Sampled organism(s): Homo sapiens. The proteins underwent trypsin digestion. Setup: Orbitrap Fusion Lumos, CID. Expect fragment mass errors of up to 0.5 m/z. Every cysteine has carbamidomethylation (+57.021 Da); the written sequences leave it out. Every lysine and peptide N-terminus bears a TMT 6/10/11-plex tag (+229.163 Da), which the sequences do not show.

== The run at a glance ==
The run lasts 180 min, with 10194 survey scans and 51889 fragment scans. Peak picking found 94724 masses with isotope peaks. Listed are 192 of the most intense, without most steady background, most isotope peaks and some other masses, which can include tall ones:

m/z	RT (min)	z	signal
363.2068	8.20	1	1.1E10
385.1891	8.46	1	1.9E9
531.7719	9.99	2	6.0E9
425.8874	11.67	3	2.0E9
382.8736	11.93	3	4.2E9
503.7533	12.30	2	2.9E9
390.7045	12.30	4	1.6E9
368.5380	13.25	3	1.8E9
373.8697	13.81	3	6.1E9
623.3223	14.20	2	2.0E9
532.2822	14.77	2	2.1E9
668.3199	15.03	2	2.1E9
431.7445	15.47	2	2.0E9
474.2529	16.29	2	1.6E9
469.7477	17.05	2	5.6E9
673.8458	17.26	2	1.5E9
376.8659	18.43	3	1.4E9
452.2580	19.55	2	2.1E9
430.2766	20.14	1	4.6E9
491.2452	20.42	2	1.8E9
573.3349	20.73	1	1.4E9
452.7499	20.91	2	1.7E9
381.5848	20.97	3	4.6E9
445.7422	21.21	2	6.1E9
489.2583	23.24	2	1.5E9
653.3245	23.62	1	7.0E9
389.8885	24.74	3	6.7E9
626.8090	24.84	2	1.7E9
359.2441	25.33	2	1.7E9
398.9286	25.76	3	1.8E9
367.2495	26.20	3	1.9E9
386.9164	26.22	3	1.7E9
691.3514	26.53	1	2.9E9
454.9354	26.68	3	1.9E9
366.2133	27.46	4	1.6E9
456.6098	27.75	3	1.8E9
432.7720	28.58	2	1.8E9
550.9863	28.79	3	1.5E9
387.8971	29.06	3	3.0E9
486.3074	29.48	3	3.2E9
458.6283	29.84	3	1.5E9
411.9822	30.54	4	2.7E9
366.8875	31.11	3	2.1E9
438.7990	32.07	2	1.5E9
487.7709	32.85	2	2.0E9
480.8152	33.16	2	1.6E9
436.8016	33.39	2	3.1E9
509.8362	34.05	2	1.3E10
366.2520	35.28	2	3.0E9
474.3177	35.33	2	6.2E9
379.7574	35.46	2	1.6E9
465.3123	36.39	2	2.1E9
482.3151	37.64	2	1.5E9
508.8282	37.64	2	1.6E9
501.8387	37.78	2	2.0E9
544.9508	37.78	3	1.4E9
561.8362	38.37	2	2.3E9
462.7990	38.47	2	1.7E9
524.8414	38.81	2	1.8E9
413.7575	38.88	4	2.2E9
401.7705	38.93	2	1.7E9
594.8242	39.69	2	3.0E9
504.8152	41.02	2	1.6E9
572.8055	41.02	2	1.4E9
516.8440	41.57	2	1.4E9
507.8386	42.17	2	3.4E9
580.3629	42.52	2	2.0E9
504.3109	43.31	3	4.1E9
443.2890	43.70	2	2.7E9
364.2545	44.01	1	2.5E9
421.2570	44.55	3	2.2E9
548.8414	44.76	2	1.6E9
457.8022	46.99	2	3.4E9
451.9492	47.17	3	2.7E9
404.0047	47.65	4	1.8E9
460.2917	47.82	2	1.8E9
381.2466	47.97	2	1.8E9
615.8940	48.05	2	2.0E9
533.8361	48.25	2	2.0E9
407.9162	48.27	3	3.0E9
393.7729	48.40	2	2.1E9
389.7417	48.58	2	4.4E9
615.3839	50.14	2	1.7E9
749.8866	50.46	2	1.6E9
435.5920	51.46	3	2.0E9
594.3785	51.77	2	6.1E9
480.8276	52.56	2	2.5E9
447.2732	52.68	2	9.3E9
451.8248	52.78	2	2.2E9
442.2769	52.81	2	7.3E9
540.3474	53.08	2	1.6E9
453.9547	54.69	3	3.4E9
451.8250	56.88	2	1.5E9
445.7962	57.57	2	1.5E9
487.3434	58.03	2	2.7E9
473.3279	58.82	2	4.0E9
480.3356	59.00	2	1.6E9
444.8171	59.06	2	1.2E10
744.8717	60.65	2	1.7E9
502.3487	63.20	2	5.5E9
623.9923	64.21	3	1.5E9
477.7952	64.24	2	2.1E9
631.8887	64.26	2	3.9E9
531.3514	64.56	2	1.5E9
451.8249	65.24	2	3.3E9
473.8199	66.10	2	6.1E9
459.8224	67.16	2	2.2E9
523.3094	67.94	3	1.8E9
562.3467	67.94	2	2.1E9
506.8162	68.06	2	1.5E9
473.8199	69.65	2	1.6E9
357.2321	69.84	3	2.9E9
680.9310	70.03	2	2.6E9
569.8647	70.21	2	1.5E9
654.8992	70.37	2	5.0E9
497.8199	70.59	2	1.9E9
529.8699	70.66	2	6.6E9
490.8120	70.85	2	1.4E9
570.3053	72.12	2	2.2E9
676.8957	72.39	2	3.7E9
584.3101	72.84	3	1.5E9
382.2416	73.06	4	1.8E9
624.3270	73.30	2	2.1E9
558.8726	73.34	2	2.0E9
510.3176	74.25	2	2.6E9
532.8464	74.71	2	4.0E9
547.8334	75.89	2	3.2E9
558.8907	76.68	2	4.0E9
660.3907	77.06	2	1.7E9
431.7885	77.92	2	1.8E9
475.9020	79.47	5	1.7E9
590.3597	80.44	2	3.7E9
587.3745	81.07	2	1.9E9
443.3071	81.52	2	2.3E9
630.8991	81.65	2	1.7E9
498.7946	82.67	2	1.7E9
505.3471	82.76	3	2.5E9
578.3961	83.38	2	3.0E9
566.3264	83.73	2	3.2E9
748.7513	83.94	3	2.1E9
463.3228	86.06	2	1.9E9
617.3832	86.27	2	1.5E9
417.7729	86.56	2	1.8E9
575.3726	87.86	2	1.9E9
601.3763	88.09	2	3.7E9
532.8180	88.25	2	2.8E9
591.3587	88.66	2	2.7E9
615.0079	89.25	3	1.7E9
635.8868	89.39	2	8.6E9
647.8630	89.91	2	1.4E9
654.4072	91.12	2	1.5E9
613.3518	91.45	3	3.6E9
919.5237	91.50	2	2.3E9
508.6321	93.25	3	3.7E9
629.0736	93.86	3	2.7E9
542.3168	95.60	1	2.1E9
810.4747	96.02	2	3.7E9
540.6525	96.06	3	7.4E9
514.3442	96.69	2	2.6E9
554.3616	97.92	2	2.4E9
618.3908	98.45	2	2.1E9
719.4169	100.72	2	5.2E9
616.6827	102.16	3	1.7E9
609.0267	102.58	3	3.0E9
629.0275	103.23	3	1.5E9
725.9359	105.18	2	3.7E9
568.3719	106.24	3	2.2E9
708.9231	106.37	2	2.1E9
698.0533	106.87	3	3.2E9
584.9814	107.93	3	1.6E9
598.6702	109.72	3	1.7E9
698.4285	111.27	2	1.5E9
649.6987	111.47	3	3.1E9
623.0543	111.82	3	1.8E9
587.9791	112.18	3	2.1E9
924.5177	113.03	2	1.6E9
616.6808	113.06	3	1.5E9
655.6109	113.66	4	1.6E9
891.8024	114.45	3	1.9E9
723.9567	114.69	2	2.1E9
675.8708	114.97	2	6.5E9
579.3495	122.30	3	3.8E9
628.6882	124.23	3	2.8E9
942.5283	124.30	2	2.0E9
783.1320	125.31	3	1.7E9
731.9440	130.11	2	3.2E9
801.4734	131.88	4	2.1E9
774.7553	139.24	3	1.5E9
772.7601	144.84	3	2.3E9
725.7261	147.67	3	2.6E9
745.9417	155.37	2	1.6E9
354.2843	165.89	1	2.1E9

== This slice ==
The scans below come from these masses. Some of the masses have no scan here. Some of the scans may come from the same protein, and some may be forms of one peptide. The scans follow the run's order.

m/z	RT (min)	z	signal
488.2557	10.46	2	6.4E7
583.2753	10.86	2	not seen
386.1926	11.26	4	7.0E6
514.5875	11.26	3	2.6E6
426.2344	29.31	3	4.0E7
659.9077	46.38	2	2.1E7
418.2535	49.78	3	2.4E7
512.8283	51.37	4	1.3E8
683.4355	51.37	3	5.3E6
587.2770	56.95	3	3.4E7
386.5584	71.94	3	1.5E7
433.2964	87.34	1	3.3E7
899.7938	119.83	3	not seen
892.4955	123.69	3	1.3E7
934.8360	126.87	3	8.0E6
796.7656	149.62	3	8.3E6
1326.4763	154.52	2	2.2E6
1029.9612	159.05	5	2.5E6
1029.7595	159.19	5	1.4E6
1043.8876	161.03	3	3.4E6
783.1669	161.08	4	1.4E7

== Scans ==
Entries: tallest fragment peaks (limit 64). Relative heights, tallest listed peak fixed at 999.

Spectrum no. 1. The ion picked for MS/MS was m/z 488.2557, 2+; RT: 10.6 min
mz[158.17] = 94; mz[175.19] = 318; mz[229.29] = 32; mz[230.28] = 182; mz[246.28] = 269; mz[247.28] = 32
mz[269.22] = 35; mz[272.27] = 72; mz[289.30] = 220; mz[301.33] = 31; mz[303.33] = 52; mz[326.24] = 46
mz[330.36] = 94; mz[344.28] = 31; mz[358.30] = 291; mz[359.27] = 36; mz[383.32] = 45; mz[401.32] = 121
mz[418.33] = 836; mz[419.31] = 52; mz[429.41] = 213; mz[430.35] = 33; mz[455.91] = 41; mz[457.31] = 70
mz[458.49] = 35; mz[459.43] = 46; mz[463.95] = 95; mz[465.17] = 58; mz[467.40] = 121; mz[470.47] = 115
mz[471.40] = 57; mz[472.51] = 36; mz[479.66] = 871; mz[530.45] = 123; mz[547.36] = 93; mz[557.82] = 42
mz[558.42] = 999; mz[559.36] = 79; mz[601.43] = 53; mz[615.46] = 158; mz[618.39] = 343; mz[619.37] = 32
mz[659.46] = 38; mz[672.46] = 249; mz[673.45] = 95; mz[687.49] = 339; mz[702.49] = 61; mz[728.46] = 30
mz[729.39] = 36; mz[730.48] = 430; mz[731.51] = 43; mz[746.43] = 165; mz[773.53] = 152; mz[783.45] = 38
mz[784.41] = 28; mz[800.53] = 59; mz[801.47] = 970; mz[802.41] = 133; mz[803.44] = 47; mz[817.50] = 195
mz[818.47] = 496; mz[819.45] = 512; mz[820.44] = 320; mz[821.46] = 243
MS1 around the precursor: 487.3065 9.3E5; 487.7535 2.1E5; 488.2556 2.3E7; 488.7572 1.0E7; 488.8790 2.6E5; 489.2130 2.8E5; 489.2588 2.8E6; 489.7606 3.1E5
What it could be:
1. QAEGGER (98%)
Ions assigned:
- 158.17: y1-NH3
- 175.19: y1
- 330.36: a1
- 344.28: y3-NH3
- 358.30: b1
- 359.27: b1 13C
- 401.32: a2 or y4-NH3
- 418.33: y4
- 419.31: y4 13C
- 429.41: b2
- 430.35: b2 13C
- 479.66: prec-H2O++
- 530.45: a3
- 547.36: y5
- 558.42: b3
- 559.36: b3 13C
- 601.43: y6-NH3
- 615.46: b4
- 618.39: y6
- 619.37: y6 13C
- 672.46: b5
- 673.45: b5 13C
- 773.53: a6
- 783.45: b6-H2O
- 801.47: b6
- 802.41: b6 13C

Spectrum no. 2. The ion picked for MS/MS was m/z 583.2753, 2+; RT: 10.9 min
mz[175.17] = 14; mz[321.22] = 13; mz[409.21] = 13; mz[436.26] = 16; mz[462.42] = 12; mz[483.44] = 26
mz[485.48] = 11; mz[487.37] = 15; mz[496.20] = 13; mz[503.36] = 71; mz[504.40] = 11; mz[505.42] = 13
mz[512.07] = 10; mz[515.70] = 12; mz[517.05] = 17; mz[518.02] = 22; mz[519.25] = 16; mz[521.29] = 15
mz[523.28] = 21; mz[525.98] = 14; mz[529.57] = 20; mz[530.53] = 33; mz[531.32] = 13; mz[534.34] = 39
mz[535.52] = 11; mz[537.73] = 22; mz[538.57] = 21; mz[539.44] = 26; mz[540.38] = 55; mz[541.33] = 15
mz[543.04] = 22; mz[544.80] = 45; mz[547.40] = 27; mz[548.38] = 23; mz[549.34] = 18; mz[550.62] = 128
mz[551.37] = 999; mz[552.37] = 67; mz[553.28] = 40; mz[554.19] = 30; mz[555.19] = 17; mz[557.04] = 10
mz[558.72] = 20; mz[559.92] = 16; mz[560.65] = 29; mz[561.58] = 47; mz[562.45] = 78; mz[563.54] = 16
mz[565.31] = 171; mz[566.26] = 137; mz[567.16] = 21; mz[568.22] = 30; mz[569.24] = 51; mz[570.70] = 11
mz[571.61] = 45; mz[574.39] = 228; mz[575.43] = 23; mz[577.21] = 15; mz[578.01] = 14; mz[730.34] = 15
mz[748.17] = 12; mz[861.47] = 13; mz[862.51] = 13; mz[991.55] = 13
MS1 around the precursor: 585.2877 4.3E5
What it could be:
1. QENENM[Oxidation]R (90%)
Ions assigned:
- 565.31: y4
- 574.39: prec-H2O++

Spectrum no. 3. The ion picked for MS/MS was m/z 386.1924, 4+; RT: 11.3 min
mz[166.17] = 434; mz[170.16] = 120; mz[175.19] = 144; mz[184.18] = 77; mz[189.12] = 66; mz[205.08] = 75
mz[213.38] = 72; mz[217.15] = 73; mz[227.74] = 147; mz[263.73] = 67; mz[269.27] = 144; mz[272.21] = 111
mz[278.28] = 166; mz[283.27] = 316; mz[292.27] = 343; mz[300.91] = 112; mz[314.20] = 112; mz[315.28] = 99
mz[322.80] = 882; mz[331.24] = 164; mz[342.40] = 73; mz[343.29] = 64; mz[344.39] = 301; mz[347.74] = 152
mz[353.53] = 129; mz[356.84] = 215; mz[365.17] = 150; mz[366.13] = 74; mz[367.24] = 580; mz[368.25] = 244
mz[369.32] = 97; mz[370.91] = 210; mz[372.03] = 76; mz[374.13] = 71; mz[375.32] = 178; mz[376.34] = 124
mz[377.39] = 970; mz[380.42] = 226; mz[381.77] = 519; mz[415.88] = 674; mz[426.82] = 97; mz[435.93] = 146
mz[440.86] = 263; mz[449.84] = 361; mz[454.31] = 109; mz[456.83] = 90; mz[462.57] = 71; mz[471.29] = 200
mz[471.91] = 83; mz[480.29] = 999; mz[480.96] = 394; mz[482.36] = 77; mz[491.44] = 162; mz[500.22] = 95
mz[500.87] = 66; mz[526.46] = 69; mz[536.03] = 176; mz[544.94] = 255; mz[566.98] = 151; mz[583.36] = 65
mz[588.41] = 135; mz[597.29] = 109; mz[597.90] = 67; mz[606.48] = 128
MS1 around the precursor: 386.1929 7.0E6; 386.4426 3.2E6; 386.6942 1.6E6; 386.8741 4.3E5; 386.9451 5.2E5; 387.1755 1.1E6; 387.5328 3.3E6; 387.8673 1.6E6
What it could be:
1. HSEEGETPDRR (99%)
Ions assigned:
- 166.17: y2++
- 175.19: y1
- 184.18: b1++
- 227.74: b2++
- 292.27: b3++
- 322.80: y5++
- 331.24: y2
- 356.84: b4++
- 367.24: b1
- 381.77: prec-H2O++++
- 415.88: y7++
- 449.84: b6++
- 454.31: b2
- 480.29: y8++
- 500.22: b7++
- 544.94: y9++
- 583.36: b3
- 588.41: y10++
- 606.48: b9++

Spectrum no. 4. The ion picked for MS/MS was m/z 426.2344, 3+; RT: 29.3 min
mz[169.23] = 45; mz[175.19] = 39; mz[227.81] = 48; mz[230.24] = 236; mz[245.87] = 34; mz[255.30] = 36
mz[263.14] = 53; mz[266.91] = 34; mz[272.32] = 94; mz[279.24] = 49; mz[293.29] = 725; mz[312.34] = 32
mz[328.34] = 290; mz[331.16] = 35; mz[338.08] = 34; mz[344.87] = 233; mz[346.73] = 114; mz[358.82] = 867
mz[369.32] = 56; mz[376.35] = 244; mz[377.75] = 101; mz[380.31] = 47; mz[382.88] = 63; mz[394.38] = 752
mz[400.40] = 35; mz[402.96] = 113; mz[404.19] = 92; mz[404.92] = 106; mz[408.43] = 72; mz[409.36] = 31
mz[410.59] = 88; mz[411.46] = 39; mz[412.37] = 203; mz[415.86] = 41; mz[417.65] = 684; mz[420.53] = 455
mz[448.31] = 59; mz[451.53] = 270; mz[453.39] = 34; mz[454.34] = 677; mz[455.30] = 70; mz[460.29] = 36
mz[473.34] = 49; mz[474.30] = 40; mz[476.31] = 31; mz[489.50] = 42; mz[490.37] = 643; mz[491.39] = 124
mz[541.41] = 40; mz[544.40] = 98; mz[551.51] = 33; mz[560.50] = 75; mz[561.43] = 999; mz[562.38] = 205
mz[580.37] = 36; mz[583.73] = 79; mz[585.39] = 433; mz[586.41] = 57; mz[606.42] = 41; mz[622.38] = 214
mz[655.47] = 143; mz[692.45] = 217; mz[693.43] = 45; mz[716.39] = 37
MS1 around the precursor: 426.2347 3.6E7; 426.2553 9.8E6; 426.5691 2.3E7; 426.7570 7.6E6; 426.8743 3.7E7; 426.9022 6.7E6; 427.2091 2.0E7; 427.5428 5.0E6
What it could be:
1. SHMMANK (99%)
Ions assigned:
- 293.29: b3++
- 346.73: y4++
- 358.82: b4++
- 376.35: y1
- 394.38: b5++
- 412.37: y5++
- 420.53: prec-H2O+++
- 451.53: b6++
- 454.34: b2
- 455.30: b2 13C
- 473.34: y2-NH3
- 490.37: y2
- 491.39: y2 13C
- 544.40: y3-NH3
- 561.43: y3
- 562.38: y3 13C
- 585.39: b3
- 586.41: b3 13C
- 692.45: y4
- 693.43: y4 13C
- 716.39: b4

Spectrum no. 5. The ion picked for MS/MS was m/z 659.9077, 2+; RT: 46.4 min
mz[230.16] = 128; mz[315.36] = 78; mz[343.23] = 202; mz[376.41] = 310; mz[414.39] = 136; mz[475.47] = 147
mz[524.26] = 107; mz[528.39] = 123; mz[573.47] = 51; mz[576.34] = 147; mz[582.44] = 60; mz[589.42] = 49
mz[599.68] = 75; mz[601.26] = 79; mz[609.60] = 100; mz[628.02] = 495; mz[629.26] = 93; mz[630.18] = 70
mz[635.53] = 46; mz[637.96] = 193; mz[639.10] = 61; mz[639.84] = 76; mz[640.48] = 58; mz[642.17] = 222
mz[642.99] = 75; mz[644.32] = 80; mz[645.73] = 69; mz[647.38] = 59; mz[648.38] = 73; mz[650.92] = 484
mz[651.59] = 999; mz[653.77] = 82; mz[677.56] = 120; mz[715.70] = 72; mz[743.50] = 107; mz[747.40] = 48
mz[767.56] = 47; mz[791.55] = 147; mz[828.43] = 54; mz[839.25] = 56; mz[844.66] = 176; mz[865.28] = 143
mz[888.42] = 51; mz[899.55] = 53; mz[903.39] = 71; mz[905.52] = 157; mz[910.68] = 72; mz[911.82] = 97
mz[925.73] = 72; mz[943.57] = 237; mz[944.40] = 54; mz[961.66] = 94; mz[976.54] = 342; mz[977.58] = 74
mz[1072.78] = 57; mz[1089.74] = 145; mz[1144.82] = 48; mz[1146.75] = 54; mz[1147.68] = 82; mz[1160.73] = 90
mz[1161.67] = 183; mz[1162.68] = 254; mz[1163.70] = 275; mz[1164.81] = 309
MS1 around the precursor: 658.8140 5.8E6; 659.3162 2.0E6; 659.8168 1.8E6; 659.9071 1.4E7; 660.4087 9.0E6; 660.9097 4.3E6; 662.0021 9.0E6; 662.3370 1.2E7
What it could be:
1. LANNTTVK (99%)
Ions assigned:
- 315.36: a1
- 343.23: b1
- 376.41: y1
- 414.39: b2
- 475.47: y2
- 528.39: b3
- 576.34: y3
- 650.92: prec-H2O++
- 677.56: y4
- 743.50: b5
- 791.55: y5
- 844.66: b6
- 905.52: y6
- 925.73: b7-H2O
- 943.57: b7
- 944.40: b7 13C
- 976.54: y7
- 977.58: y7 13C

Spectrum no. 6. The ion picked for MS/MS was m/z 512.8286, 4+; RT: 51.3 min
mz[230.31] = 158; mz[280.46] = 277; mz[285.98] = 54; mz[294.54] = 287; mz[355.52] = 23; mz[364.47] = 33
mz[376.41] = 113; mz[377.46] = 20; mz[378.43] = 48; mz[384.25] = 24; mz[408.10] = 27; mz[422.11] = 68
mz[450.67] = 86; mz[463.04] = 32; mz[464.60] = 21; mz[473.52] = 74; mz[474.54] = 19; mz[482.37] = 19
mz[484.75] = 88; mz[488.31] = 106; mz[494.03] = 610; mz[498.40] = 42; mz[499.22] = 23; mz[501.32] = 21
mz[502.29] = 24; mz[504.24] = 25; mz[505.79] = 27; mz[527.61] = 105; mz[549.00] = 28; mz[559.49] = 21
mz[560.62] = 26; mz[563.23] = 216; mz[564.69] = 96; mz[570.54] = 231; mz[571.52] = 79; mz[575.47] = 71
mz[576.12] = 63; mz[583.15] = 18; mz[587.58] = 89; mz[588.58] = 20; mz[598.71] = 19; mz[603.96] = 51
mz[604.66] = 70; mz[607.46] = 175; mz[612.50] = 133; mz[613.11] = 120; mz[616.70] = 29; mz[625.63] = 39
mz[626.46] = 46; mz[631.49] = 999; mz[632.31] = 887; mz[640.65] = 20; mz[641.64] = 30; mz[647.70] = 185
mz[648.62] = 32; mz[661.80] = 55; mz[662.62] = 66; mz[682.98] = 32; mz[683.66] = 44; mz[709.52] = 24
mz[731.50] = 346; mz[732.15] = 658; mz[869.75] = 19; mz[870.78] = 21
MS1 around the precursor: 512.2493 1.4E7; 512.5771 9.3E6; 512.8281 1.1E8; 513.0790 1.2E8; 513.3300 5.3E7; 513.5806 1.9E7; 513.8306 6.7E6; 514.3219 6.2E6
What it could be:
1. KPASGPGAVVRPPK (99%)
Ions assigned:
- 294.54: b1++
- 376.41: y1
- 377.46: y1 13C
- 450.67: b5++
- 473.52: y2
- 474.54: y2 13C
- 494.03: b11+++
- 527.61: b7++
- 559.49: a1
- 563.23: b8++
- 570.54: y3
- 571.52: y3 13C
- 575.47: y9++
- 587.58: b1
- 588.58: b1 13C
- 612.50: b9++
- 647.70: y11++
- 731.50: y13++

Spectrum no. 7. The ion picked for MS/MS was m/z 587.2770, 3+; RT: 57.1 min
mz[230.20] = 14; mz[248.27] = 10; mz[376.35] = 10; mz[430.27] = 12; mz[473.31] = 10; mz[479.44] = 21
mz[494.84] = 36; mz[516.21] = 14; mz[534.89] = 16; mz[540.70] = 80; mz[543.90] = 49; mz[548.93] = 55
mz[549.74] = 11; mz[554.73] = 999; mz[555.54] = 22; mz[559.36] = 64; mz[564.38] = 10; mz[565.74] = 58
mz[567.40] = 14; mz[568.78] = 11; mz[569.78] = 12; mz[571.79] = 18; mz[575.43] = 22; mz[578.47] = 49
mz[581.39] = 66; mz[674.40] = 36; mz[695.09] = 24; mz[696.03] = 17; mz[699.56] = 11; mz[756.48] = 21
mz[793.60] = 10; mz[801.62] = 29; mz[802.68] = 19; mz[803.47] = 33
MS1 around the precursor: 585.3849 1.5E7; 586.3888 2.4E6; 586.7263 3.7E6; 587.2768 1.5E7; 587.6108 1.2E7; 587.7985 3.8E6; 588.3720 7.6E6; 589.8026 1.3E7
What it could be:
1. EDEAEGDDPLTPSR (25%)
Ions assigned:
- 543.90: y10++
- 575.43: a3
- 581.39: prec-H2O+++
- 674.40: b4
- 803.47: b5

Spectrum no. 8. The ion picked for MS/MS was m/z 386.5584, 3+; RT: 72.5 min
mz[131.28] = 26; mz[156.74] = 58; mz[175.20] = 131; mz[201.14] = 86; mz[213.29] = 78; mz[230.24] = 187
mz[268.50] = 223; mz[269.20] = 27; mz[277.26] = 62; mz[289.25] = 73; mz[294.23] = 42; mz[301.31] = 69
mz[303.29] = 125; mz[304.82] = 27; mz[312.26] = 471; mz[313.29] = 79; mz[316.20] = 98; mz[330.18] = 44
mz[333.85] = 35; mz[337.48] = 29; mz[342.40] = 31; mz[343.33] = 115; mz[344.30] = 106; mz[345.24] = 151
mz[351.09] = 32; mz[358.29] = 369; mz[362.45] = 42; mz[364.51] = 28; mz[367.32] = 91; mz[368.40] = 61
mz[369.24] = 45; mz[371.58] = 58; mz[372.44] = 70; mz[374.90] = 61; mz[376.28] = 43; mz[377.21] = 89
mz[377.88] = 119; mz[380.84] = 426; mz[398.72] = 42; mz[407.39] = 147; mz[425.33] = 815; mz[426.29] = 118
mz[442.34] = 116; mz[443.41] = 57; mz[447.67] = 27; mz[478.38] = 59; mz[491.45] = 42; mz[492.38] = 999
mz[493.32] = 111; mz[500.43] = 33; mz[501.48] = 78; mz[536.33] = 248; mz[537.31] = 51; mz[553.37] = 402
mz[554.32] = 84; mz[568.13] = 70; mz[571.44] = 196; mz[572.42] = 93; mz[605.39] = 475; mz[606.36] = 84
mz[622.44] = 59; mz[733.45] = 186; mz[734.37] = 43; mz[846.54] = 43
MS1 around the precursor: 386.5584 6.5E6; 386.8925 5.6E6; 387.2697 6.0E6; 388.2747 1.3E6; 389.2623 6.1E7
What it could be:
1. DFLQLHR (99%)
Ions assigned:
- 175.20: y1
- 277.26: y4++
- 294.23: y2-H2O
- 303.29: b3++
- 312.26: y2
- 333.85: y5++
- 345.24: b1
- 358.29: b4-H2O++
- 367.32: b4++
- 380.84: prec-H2O+++
- 407.39: y6++
- 425.33: y3
- 426.29: y3 13C
- 492.38: b6++ or b2
- 536.33: y4-NH3
- 537.31: y4-NH3 13C
- 553.37: y4
- 554.32: y4 13C
- 605.39: b3
- 606.36: b3 13C
- 733.45: b4
- 734.37: b4 13C
- 846.54: b5

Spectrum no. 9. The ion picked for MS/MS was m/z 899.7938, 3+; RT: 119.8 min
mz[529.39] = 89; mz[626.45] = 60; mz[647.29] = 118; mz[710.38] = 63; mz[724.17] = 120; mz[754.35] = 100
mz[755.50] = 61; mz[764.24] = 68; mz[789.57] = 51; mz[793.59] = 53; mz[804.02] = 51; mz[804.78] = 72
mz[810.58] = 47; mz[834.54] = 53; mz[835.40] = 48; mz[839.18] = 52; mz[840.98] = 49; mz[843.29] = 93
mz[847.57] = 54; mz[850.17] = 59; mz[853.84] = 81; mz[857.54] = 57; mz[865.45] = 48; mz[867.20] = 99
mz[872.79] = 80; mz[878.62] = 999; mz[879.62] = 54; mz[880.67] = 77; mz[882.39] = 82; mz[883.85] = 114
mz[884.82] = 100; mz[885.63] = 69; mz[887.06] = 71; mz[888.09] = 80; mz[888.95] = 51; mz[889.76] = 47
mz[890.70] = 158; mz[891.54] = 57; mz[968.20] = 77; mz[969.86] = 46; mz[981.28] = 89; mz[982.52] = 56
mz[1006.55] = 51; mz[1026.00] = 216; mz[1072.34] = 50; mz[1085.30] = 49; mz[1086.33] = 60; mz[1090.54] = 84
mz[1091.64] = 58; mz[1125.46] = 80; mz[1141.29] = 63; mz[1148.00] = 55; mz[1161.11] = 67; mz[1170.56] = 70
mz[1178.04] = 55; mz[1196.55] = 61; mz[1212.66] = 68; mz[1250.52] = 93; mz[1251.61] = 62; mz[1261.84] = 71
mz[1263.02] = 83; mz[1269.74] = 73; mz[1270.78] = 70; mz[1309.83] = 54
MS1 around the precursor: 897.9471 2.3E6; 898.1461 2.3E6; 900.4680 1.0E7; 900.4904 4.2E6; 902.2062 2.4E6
What it could be:
1. ILGLQVQQAEHCSIQ[Deamidated]DAQAAMR (40%)
2. ILGLQVQ[Deamidated]QAEHCSIQDAQAAMR (20%)
3. ILGLQ[Deamidated]VQQAEHCSIQDAQAAMR (10%)
4. ILGLQVQQ[Deamidated]AEHCSIQDAQAAMR (10%)
Localization is not certain.
Ions assigned under the best match:
- 647.29: y6
- 724.17: b11++
- 754.35: b5
- 755.50: b5 13C
- 804.02: b12++
- 847.57: b13++
- 1026.00: b16++
- 1125.46: b18++
- 1161.11: b19++
- 1178.04: y21++
- 1196.55: b20++
- 1309.83: b10

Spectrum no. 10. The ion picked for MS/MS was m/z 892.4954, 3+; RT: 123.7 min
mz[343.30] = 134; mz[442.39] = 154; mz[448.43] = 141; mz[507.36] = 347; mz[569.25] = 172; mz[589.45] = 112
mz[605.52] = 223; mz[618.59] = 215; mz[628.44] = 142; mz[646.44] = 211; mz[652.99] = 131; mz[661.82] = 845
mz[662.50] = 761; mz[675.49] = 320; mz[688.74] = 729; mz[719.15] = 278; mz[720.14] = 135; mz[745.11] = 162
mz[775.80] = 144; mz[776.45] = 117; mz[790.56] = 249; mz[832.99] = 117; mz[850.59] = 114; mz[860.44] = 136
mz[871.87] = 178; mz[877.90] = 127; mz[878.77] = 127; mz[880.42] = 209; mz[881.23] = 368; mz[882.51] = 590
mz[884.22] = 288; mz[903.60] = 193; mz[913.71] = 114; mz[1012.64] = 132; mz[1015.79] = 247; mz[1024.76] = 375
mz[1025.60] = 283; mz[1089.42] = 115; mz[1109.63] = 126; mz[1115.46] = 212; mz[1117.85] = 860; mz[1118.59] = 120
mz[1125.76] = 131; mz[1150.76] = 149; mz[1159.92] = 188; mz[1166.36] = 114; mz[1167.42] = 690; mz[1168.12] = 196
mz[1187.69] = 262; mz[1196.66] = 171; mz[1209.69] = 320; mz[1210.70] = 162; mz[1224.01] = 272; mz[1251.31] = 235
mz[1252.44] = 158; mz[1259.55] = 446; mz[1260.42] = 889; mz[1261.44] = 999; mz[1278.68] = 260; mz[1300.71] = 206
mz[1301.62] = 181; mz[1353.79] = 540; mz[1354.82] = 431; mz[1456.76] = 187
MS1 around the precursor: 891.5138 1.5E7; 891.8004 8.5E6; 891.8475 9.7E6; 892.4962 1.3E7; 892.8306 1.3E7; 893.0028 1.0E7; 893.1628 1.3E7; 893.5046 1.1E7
What it could be:
1. LVGQGASAVLLDLPNSGGEAQAK plus a sodium ion in place of a proton (+21.982 Da), site not determined (90%)
Ions assigned:
- 343.30: b1
- 442.39: b2
- 605.52: y10++
- 628.44: y4-H2O
- 646.44: y4
- 661.82: y11++
- 775.80: y13++
- 913.71: b8
- 1012.64: b9
- 1015.79: b19++
- 1024.76: y19++
- 1089.42: y20++
- 1115.46: b21++
- 1117.85: y21++
- 1125.76: b10
- 1150.76: b22++
- 1167.42: y22++
- 1209.69: y10
- 1210.70: y10 13C
- 1353.79: b12
- 1354.82: b12 13C

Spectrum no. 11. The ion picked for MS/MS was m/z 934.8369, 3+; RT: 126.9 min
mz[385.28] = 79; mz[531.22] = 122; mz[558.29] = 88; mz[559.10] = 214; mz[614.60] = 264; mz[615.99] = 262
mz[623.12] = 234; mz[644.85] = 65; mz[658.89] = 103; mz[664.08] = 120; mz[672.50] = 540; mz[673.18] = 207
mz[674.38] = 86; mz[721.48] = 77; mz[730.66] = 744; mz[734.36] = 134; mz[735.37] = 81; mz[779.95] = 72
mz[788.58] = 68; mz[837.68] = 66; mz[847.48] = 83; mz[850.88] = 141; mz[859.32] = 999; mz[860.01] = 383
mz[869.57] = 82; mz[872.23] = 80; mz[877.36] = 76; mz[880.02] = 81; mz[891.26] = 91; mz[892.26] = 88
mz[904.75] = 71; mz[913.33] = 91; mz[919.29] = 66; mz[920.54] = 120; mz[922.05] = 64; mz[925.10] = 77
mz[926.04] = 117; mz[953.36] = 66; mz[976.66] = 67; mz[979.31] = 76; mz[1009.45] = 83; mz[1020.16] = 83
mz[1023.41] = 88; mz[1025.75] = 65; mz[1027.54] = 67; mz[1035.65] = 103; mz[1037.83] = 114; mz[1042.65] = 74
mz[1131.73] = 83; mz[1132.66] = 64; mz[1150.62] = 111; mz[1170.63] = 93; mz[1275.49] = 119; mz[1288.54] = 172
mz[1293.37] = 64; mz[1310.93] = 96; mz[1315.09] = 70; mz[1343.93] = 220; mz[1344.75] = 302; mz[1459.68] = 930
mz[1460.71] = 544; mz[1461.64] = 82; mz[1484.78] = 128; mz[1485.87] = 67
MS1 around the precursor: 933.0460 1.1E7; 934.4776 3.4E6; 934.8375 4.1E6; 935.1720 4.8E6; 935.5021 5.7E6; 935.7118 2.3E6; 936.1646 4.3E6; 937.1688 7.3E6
What it could be:
1. NIPPYFVALVPQEEELDDQK (90%)
Ions assigned:
- 672.50: b10++
- 730.66: y10++
- 734.36: y4
- 735.37: y4 13C
- 779.95: y11++
- 847.48: y5
- 872.23: y13++
- 976.66: y6
- 1042.65: b7-H2O
- 1131.73: b8
- 1132.66: b8 13C
- 1343.93: b10
- 1459.68: y10
- 1460.71: y10 13C

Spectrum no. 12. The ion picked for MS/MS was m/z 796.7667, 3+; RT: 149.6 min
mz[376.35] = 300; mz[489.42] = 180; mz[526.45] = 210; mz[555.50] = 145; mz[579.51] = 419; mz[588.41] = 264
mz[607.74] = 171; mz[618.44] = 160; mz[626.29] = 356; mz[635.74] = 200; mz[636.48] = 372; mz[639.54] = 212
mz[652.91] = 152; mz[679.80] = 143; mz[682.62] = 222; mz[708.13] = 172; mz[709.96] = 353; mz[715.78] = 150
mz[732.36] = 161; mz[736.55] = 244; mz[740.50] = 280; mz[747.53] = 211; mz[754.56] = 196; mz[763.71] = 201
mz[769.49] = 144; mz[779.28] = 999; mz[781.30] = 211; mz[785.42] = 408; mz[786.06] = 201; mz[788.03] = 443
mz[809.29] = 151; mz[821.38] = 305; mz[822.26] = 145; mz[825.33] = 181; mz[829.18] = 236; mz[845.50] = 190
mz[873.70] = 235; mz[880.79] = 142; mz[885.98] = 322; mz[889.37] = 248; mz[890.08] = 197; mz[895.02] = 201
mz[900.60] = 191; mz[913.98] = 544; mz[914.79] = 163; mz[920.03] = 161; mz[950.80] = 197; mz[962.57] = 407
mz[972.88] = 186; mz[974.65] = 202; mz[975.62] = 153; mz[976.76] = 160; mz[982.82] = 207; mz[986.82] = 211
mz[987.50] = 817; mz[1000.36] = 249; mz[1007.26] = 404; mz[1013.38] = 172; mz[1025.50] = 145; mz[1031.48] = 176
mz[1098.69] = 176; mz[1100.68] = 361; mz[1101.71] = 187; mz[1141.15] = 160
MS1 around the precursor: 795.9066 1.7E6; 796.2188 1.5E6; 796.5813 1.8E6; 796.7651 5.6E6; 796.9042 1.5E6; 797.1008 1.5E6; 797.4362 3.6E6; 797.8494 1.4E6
What it could be:
1. WSAGTLENSILNAYLHTIR (99%)
Ions assigned:
- 526.45: y4
- 579.51: b9-H2O++
- 588.41: b9++
- 607.74: y10++
- 639.54: y5
- 708.13: y12++
- 732.36: b5
- 829.18: y14++
- 845.50: b6
- 873.70: y7
- 974.65: b7
- 975.62: b7 13C
- 987.50: y8 or y18++
- 1100.68: y9
- 1101.71: y9 13C

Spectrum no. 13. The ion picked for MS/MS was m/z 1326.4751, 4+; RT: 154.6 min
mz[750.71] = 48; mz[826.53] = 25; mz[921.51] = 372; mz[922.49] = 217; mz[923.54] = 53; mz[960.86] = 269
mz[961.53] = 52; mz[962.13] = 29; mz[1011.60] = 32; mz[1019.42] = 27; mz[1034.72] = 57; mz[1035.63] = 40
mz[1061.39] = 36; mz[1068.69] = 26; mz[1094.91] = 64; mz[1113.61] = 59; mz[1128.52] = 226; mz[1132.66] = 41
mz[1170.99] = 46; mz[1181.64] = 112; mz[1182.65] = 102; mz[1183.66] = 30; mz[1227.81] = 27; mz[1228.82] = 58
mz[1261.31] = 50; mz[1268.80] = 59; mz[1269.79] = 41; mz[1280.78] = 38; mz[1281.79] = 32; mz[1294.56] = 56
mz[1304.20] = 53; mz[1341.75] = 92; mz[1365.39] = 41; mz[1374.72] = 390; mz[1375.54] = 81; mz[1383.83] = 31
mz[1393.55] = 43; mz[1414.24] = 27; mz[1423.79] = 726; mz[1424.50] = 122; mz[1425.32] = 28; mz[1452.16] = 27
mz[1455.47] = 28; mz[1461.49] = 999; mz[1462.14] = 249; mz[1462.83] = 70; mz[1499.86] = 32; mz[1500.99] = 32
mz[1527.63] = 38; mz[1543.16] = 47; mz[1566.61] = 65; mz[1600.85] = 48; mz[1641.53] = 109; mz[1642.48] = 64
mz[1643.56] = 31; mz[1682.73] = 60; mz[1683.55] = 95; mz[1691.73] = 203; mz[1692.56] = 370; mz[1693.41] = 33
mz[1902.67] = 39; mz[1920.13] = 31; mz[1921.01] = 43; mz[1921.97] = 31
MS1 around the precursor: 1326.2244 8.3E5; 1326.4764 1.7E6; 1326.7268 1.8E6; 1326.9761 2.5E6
What it could be:
1. RN[Deamidated]IPPYFVALVPQEEELDDQKIQVTPPGFQLVFLPFADDK via the M+1 peak (35%)
2. RNIPPYFVALVPQEEELDDQKIQVTPPGFQLVFLPFADDK via the M+2 peak (20%)
3. RNIPPYFVALVPQ[Deamidated]EEELDDQKIQVTPPGFQLVFLPFADDK via the M+1 peak (20%)
4. RNIPPYFVALVPQEEELDDQKIQVTPPGFQ[Deamidated]LVFLPFADDK via the M+1 peak (5%)
Either deamidation, or the instrument picked a heavier isotope.
Ions assigned under the best match:
- 921.51: y6
- 922.49: y6 13C
- 960.86: y15++
- 1034.72: y7
- 1035.63: y7 13C
- 1113.61: b17++
- 1128.52: b25+++
- 1181.64: y8
- 1182.65: y8 13C
- 1228.82: b19++
- 1280.78: y9
- 1281.79: y9 13C
- 1341.75: b31+++
- 1374.72: b32+++
- 1383.83: b10-H2O
- 1423.79: y21++ or b33+++
- 1461.49: b34+++
- 1462.14: b21-H2O++
- 1641.53: b24++
- 1691.73: b25++
- 1920.13: y15
- 1921.01: y15 13C

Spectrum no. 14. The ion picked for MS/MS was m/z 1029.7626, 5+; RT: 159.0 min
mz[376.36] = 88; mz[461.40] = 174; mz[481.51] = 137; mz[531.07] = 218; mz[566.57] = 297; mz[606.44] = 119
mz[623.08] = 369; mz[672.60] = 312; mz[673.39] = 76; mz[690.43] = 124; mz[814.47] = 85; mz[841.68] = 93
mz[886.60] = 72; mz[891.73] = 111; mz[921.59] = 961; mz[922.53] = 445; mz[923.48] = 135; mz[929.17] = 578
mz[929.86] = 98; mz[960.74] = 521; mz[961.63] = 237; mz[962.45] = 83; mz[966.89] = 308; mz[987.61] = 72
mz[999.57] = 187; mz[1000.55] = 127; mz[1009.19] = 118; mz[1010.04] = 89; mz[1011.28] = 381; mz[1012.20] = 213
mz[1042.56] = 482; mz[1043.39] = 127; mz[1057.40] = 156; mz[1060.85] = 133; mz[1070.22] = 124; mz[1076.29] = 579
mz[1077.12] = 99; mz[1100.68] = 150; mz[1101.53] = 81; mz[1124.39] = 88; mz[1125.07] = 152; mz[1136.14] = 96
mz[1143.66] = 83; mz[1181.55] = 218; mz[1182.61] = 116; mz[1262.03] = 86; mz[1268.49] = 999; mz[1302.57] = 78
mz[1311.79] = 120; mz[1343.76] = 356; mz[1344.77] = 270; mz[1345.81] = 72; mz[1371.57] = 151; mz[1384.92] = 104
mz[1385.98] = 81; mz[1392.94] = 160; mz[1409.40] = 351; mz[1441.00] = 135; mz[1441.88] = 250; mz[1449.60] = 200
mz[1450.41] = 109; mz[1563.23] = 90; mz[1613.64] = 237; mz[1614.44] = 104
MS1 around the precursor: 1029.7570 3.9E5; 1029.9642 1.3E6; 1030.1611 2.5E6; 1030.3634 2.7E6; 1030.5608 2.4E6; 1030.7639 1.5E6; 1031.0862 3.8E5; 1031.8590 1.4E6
What it could be:
1. NIPPYFVALVPQEEELDDQKIQVTPPGFQLVFLPFADDK (90%)
Ions assigned:
- 376.36: y1
- 461.40: y6++
- 531.07: b7++
- 606.44: y3
- 623.08: b9++
- 672.60: b10++
- 814.47: b5
- 921.59: y6
- 922.53: y6 13C
- 960.74: y15++
- 1011.28: y16++
- 1042.56: b7-H2O
- 1043.39: b7-H2O 13C
- 1060.85: y17++ or b7
- 1181.55: y8 or y19++
- 1268.49: y29+++
- 1343.76: b10
- 1344.77: b10 13C
- 1392.94: b20++
- 1449.60: b21++
- 1563.23: b23++
- 1613.64: b24++

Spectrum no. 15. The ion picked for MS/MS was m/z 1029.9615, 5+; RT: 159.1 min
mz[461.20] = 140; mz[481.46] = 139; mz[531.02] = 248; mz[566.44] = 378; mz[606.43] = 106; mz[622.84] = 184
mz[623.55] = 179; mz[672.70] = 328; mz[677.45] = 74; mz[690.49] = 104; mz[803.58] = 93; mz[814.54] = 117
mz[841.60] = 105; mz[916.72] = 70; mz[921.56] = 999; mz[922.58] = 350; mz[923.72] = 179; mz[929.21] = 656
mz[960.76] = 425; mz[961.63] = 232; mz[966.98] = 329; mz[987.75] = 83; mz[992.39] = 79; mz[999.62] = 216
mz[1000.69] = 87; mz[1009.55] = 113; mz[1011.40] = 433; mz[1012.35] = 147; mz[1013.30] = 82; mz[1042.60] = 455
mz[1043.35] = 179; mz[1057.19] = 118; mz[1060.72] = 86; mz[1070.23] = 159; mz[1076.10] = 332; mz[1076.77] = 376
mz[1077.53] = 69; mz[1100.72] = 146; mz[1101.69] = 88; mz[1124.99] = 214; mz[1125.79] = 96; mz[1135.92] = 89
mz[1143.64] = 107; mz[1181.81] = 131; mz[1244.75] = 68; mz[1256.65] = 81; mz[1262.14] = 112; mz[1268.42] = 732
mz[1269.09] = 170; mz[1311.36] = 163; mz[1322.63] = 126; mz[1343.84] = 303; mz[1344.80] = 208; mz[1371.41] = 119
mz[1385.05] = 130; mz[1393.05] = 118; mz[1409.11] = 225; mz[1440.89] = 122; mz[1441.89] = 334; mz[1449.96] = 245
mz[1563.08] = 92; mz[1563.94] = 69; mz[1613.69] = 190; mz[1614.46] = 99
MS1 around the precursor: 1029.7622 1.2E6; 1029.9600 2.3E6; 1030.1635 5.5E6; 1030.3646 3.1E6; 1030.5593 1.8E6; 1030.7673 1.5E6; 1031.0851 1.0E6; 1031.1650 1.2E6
What it could be:
1. NIPPYFVALVPQEEELDDQKIQVTPPGFQLVFLPFADDK via the M+1 peak (80%)
Ions assigned:
- 531.02: b7++
- 566.44: b8++
- 606.43: y3
- 672.70: b10++
- 677.45: y4
- 814.54: b5
- 921.56: y6
- 922.58: y6 13C
- 960.76: y15++
- 1011.40: y16++
- 1042.60: b7-H2O
- 1060.72: b7
- 1124.99: y18++
- 1181.81: y8
- 1244.75: b9
- 1268.42: y29+++
- 1343.84: b10
- 1344.80: b10 13C
- 1393.05: b20++
- 1440.89: b11
- 1563.08: b23++
- 1613.69: b24++

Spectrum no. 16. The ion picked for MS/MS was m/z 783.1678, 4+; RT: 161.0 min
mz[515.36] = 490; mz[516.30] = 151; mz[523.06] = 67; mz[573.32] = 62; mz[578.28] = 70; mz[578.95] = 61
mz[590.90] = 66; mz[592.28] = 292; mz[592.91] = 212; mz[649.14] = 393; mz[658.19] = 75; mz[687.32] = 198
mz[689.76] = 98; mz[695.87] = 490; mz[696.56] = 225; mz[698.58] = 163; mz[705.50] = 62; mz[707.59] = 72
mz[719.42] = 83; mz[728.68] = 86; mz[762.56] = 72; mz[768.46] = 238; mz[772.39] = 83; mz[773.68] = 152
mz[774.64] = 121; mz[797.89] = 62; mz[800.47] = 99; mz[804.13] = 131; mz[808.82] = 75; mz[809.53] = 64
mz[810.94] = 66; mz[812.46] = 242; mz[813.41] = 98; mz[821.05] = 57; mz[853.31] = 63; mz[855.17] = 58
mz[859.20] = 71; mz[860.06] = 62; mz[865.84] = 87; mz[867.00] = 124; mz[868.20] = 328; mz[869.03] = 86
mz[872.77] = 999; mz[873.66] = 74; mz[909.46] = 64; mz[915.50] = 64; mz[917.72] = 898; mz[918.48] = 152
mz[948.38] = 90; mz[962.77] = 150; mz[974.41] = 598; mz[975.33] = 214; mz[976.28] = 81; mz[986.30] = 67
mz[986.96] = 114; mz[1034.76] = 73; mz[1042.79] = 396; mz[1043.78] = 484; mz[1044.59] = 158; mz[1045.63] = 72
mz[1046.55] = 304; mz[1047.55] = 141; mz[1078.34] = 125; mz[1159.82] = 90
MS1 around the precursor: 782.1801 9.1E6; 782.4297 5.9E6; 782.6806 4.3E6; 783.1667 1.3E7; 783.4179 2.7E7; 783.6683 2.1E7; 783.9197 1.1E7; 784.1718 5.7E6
What it could be:
1. LGDPAEYAHLVQAIIENPFLNGEVIR and a sodium ion in place of a proton (+21.982 Da), position not fixed by the fragments (90%)
Ions assigned:
- 515.36: b3
- 516.30: y4
- 573.32: y5
- 592.28: b9++
- 649.14: b10++
- 687.32: y6
- 698.58: b11++
- 762.56: b12++
- 768.46: y13++
- 773.68: y20+++
- 797.89: b13++
- 800.47: y7
- 804.13: y14++
- 812.46: b6
- 813.41: b6 13C
- 868.20: y15++
- 872.77: y23+++
- 917.72: y16++
- 974.41: y17++
- 1042.79: y18++
- 1043.78: b17++
- 1044.59: y9
- 1045.63: y9 13C
- 1046.55: b8
- 1047.55: b8 13C
- 1078.34: y19++
- 1159.82: y20++

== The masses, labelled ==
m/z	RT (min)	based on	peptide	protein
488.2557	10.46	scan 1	QAEGGER	EXOSC6
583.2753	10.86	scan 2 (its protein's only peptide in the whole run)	QENENM[Oxidation]R	DAAM1 (rests on one peptide)
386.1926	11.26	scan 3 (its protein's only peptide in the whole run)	HSEEGETPDRR	KMT2B (rests on one peptide)
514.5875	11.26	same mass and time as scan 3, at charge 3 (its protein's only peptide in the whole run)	HSEEGETPDRR	KMT2B (rests on one peptide)
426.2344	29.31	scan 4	SHMMANK	PBRM1
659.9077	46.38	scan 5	LANNTTVK	ZNF532
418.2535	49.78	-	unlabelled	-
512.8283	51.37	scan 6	KPASGPGAVVRPPK	REXO4
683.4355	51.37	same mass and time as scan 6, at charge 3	KPASGPGAVVRPPK	REXO4
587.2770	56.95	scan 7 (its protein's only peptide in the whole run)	EDEAEGDDPLTPSR (only a guess)	DGKK, if the peptide is right (rests on one peptide)
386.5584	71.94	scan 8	DFLQLHR	PLD2
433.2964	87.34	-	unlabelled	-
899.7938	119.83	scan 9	ILGLQVQQAEHCSIQ[Deamidated]DAQAAMR (site uncertain)	REXO4
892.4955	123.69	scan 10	LVGQGASAVLLDLPNSGGEAQAK with a sodium ion in place of a proton (+21.982 Da); the site is not settled	HSD17B10
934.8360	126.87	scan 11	NIPPYFVALVPQEEELDDQK	XRCC6
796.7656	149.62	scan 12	WSAGTLENSILNAYLHTIR	PLD2
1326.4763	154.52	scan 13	RN[Deamidated]IPPYFVALVPQEEELDDQKIQVTPPGFQLVFLPFADDK via the M+1 peak (only a guess)	XRCC6, if the peptide is right
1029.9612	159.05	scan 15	NIPPYFVALVPQEEELDDQKIQVTPPGFQLVFLPFADDK via the M+1 peak (uncertain)	XRCC6, if the peptide is right
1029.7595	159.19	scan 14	NIPPYFVALVPQEEELDDQKIQVTPPGFQLVFLPFADDK	XRCC6
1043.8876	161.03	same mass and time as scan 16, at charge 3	LGDPAEYAHLVQAIIENPFLNGEVIR, carrying a sodium ion in place of a proton (+21.982 Da) at an undetermined site	HSD17B10
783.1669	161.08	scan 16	LGDPAEYAHLVQAIIENPFLNGEVIR plus a sodium ion in place of a proton (+21.982 Da), site not determined	HSD17B10

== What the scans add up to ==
- Scans 6 and 9: 2 peptides of RNA exonuclease 4 (REXO4, Q9GZR2). These scans cover residues 48-61 and 371-392 of its 422 residues.
- Scans 8 and 12: 2 peptides of Phospholipase D2 (PLD2, O14939). These scans cover residues 316-322 and 613-631 of its 933 residues.
- Scans 10 and 16: 2 peptides of 3-hydroxyacyl-CoA dehydrogenase type-2 (HSD17B10, Q99714). These scans cover residues 30-52 and 227-252 of its 261 residues.
- Scans 11 and 14: 2 peptides of X-ray repair cross-complementing protein 6 (XRCC6, P12956). These scans cover residues 405-443 of its 609 residues. Scans 13 and 15 may belong here too.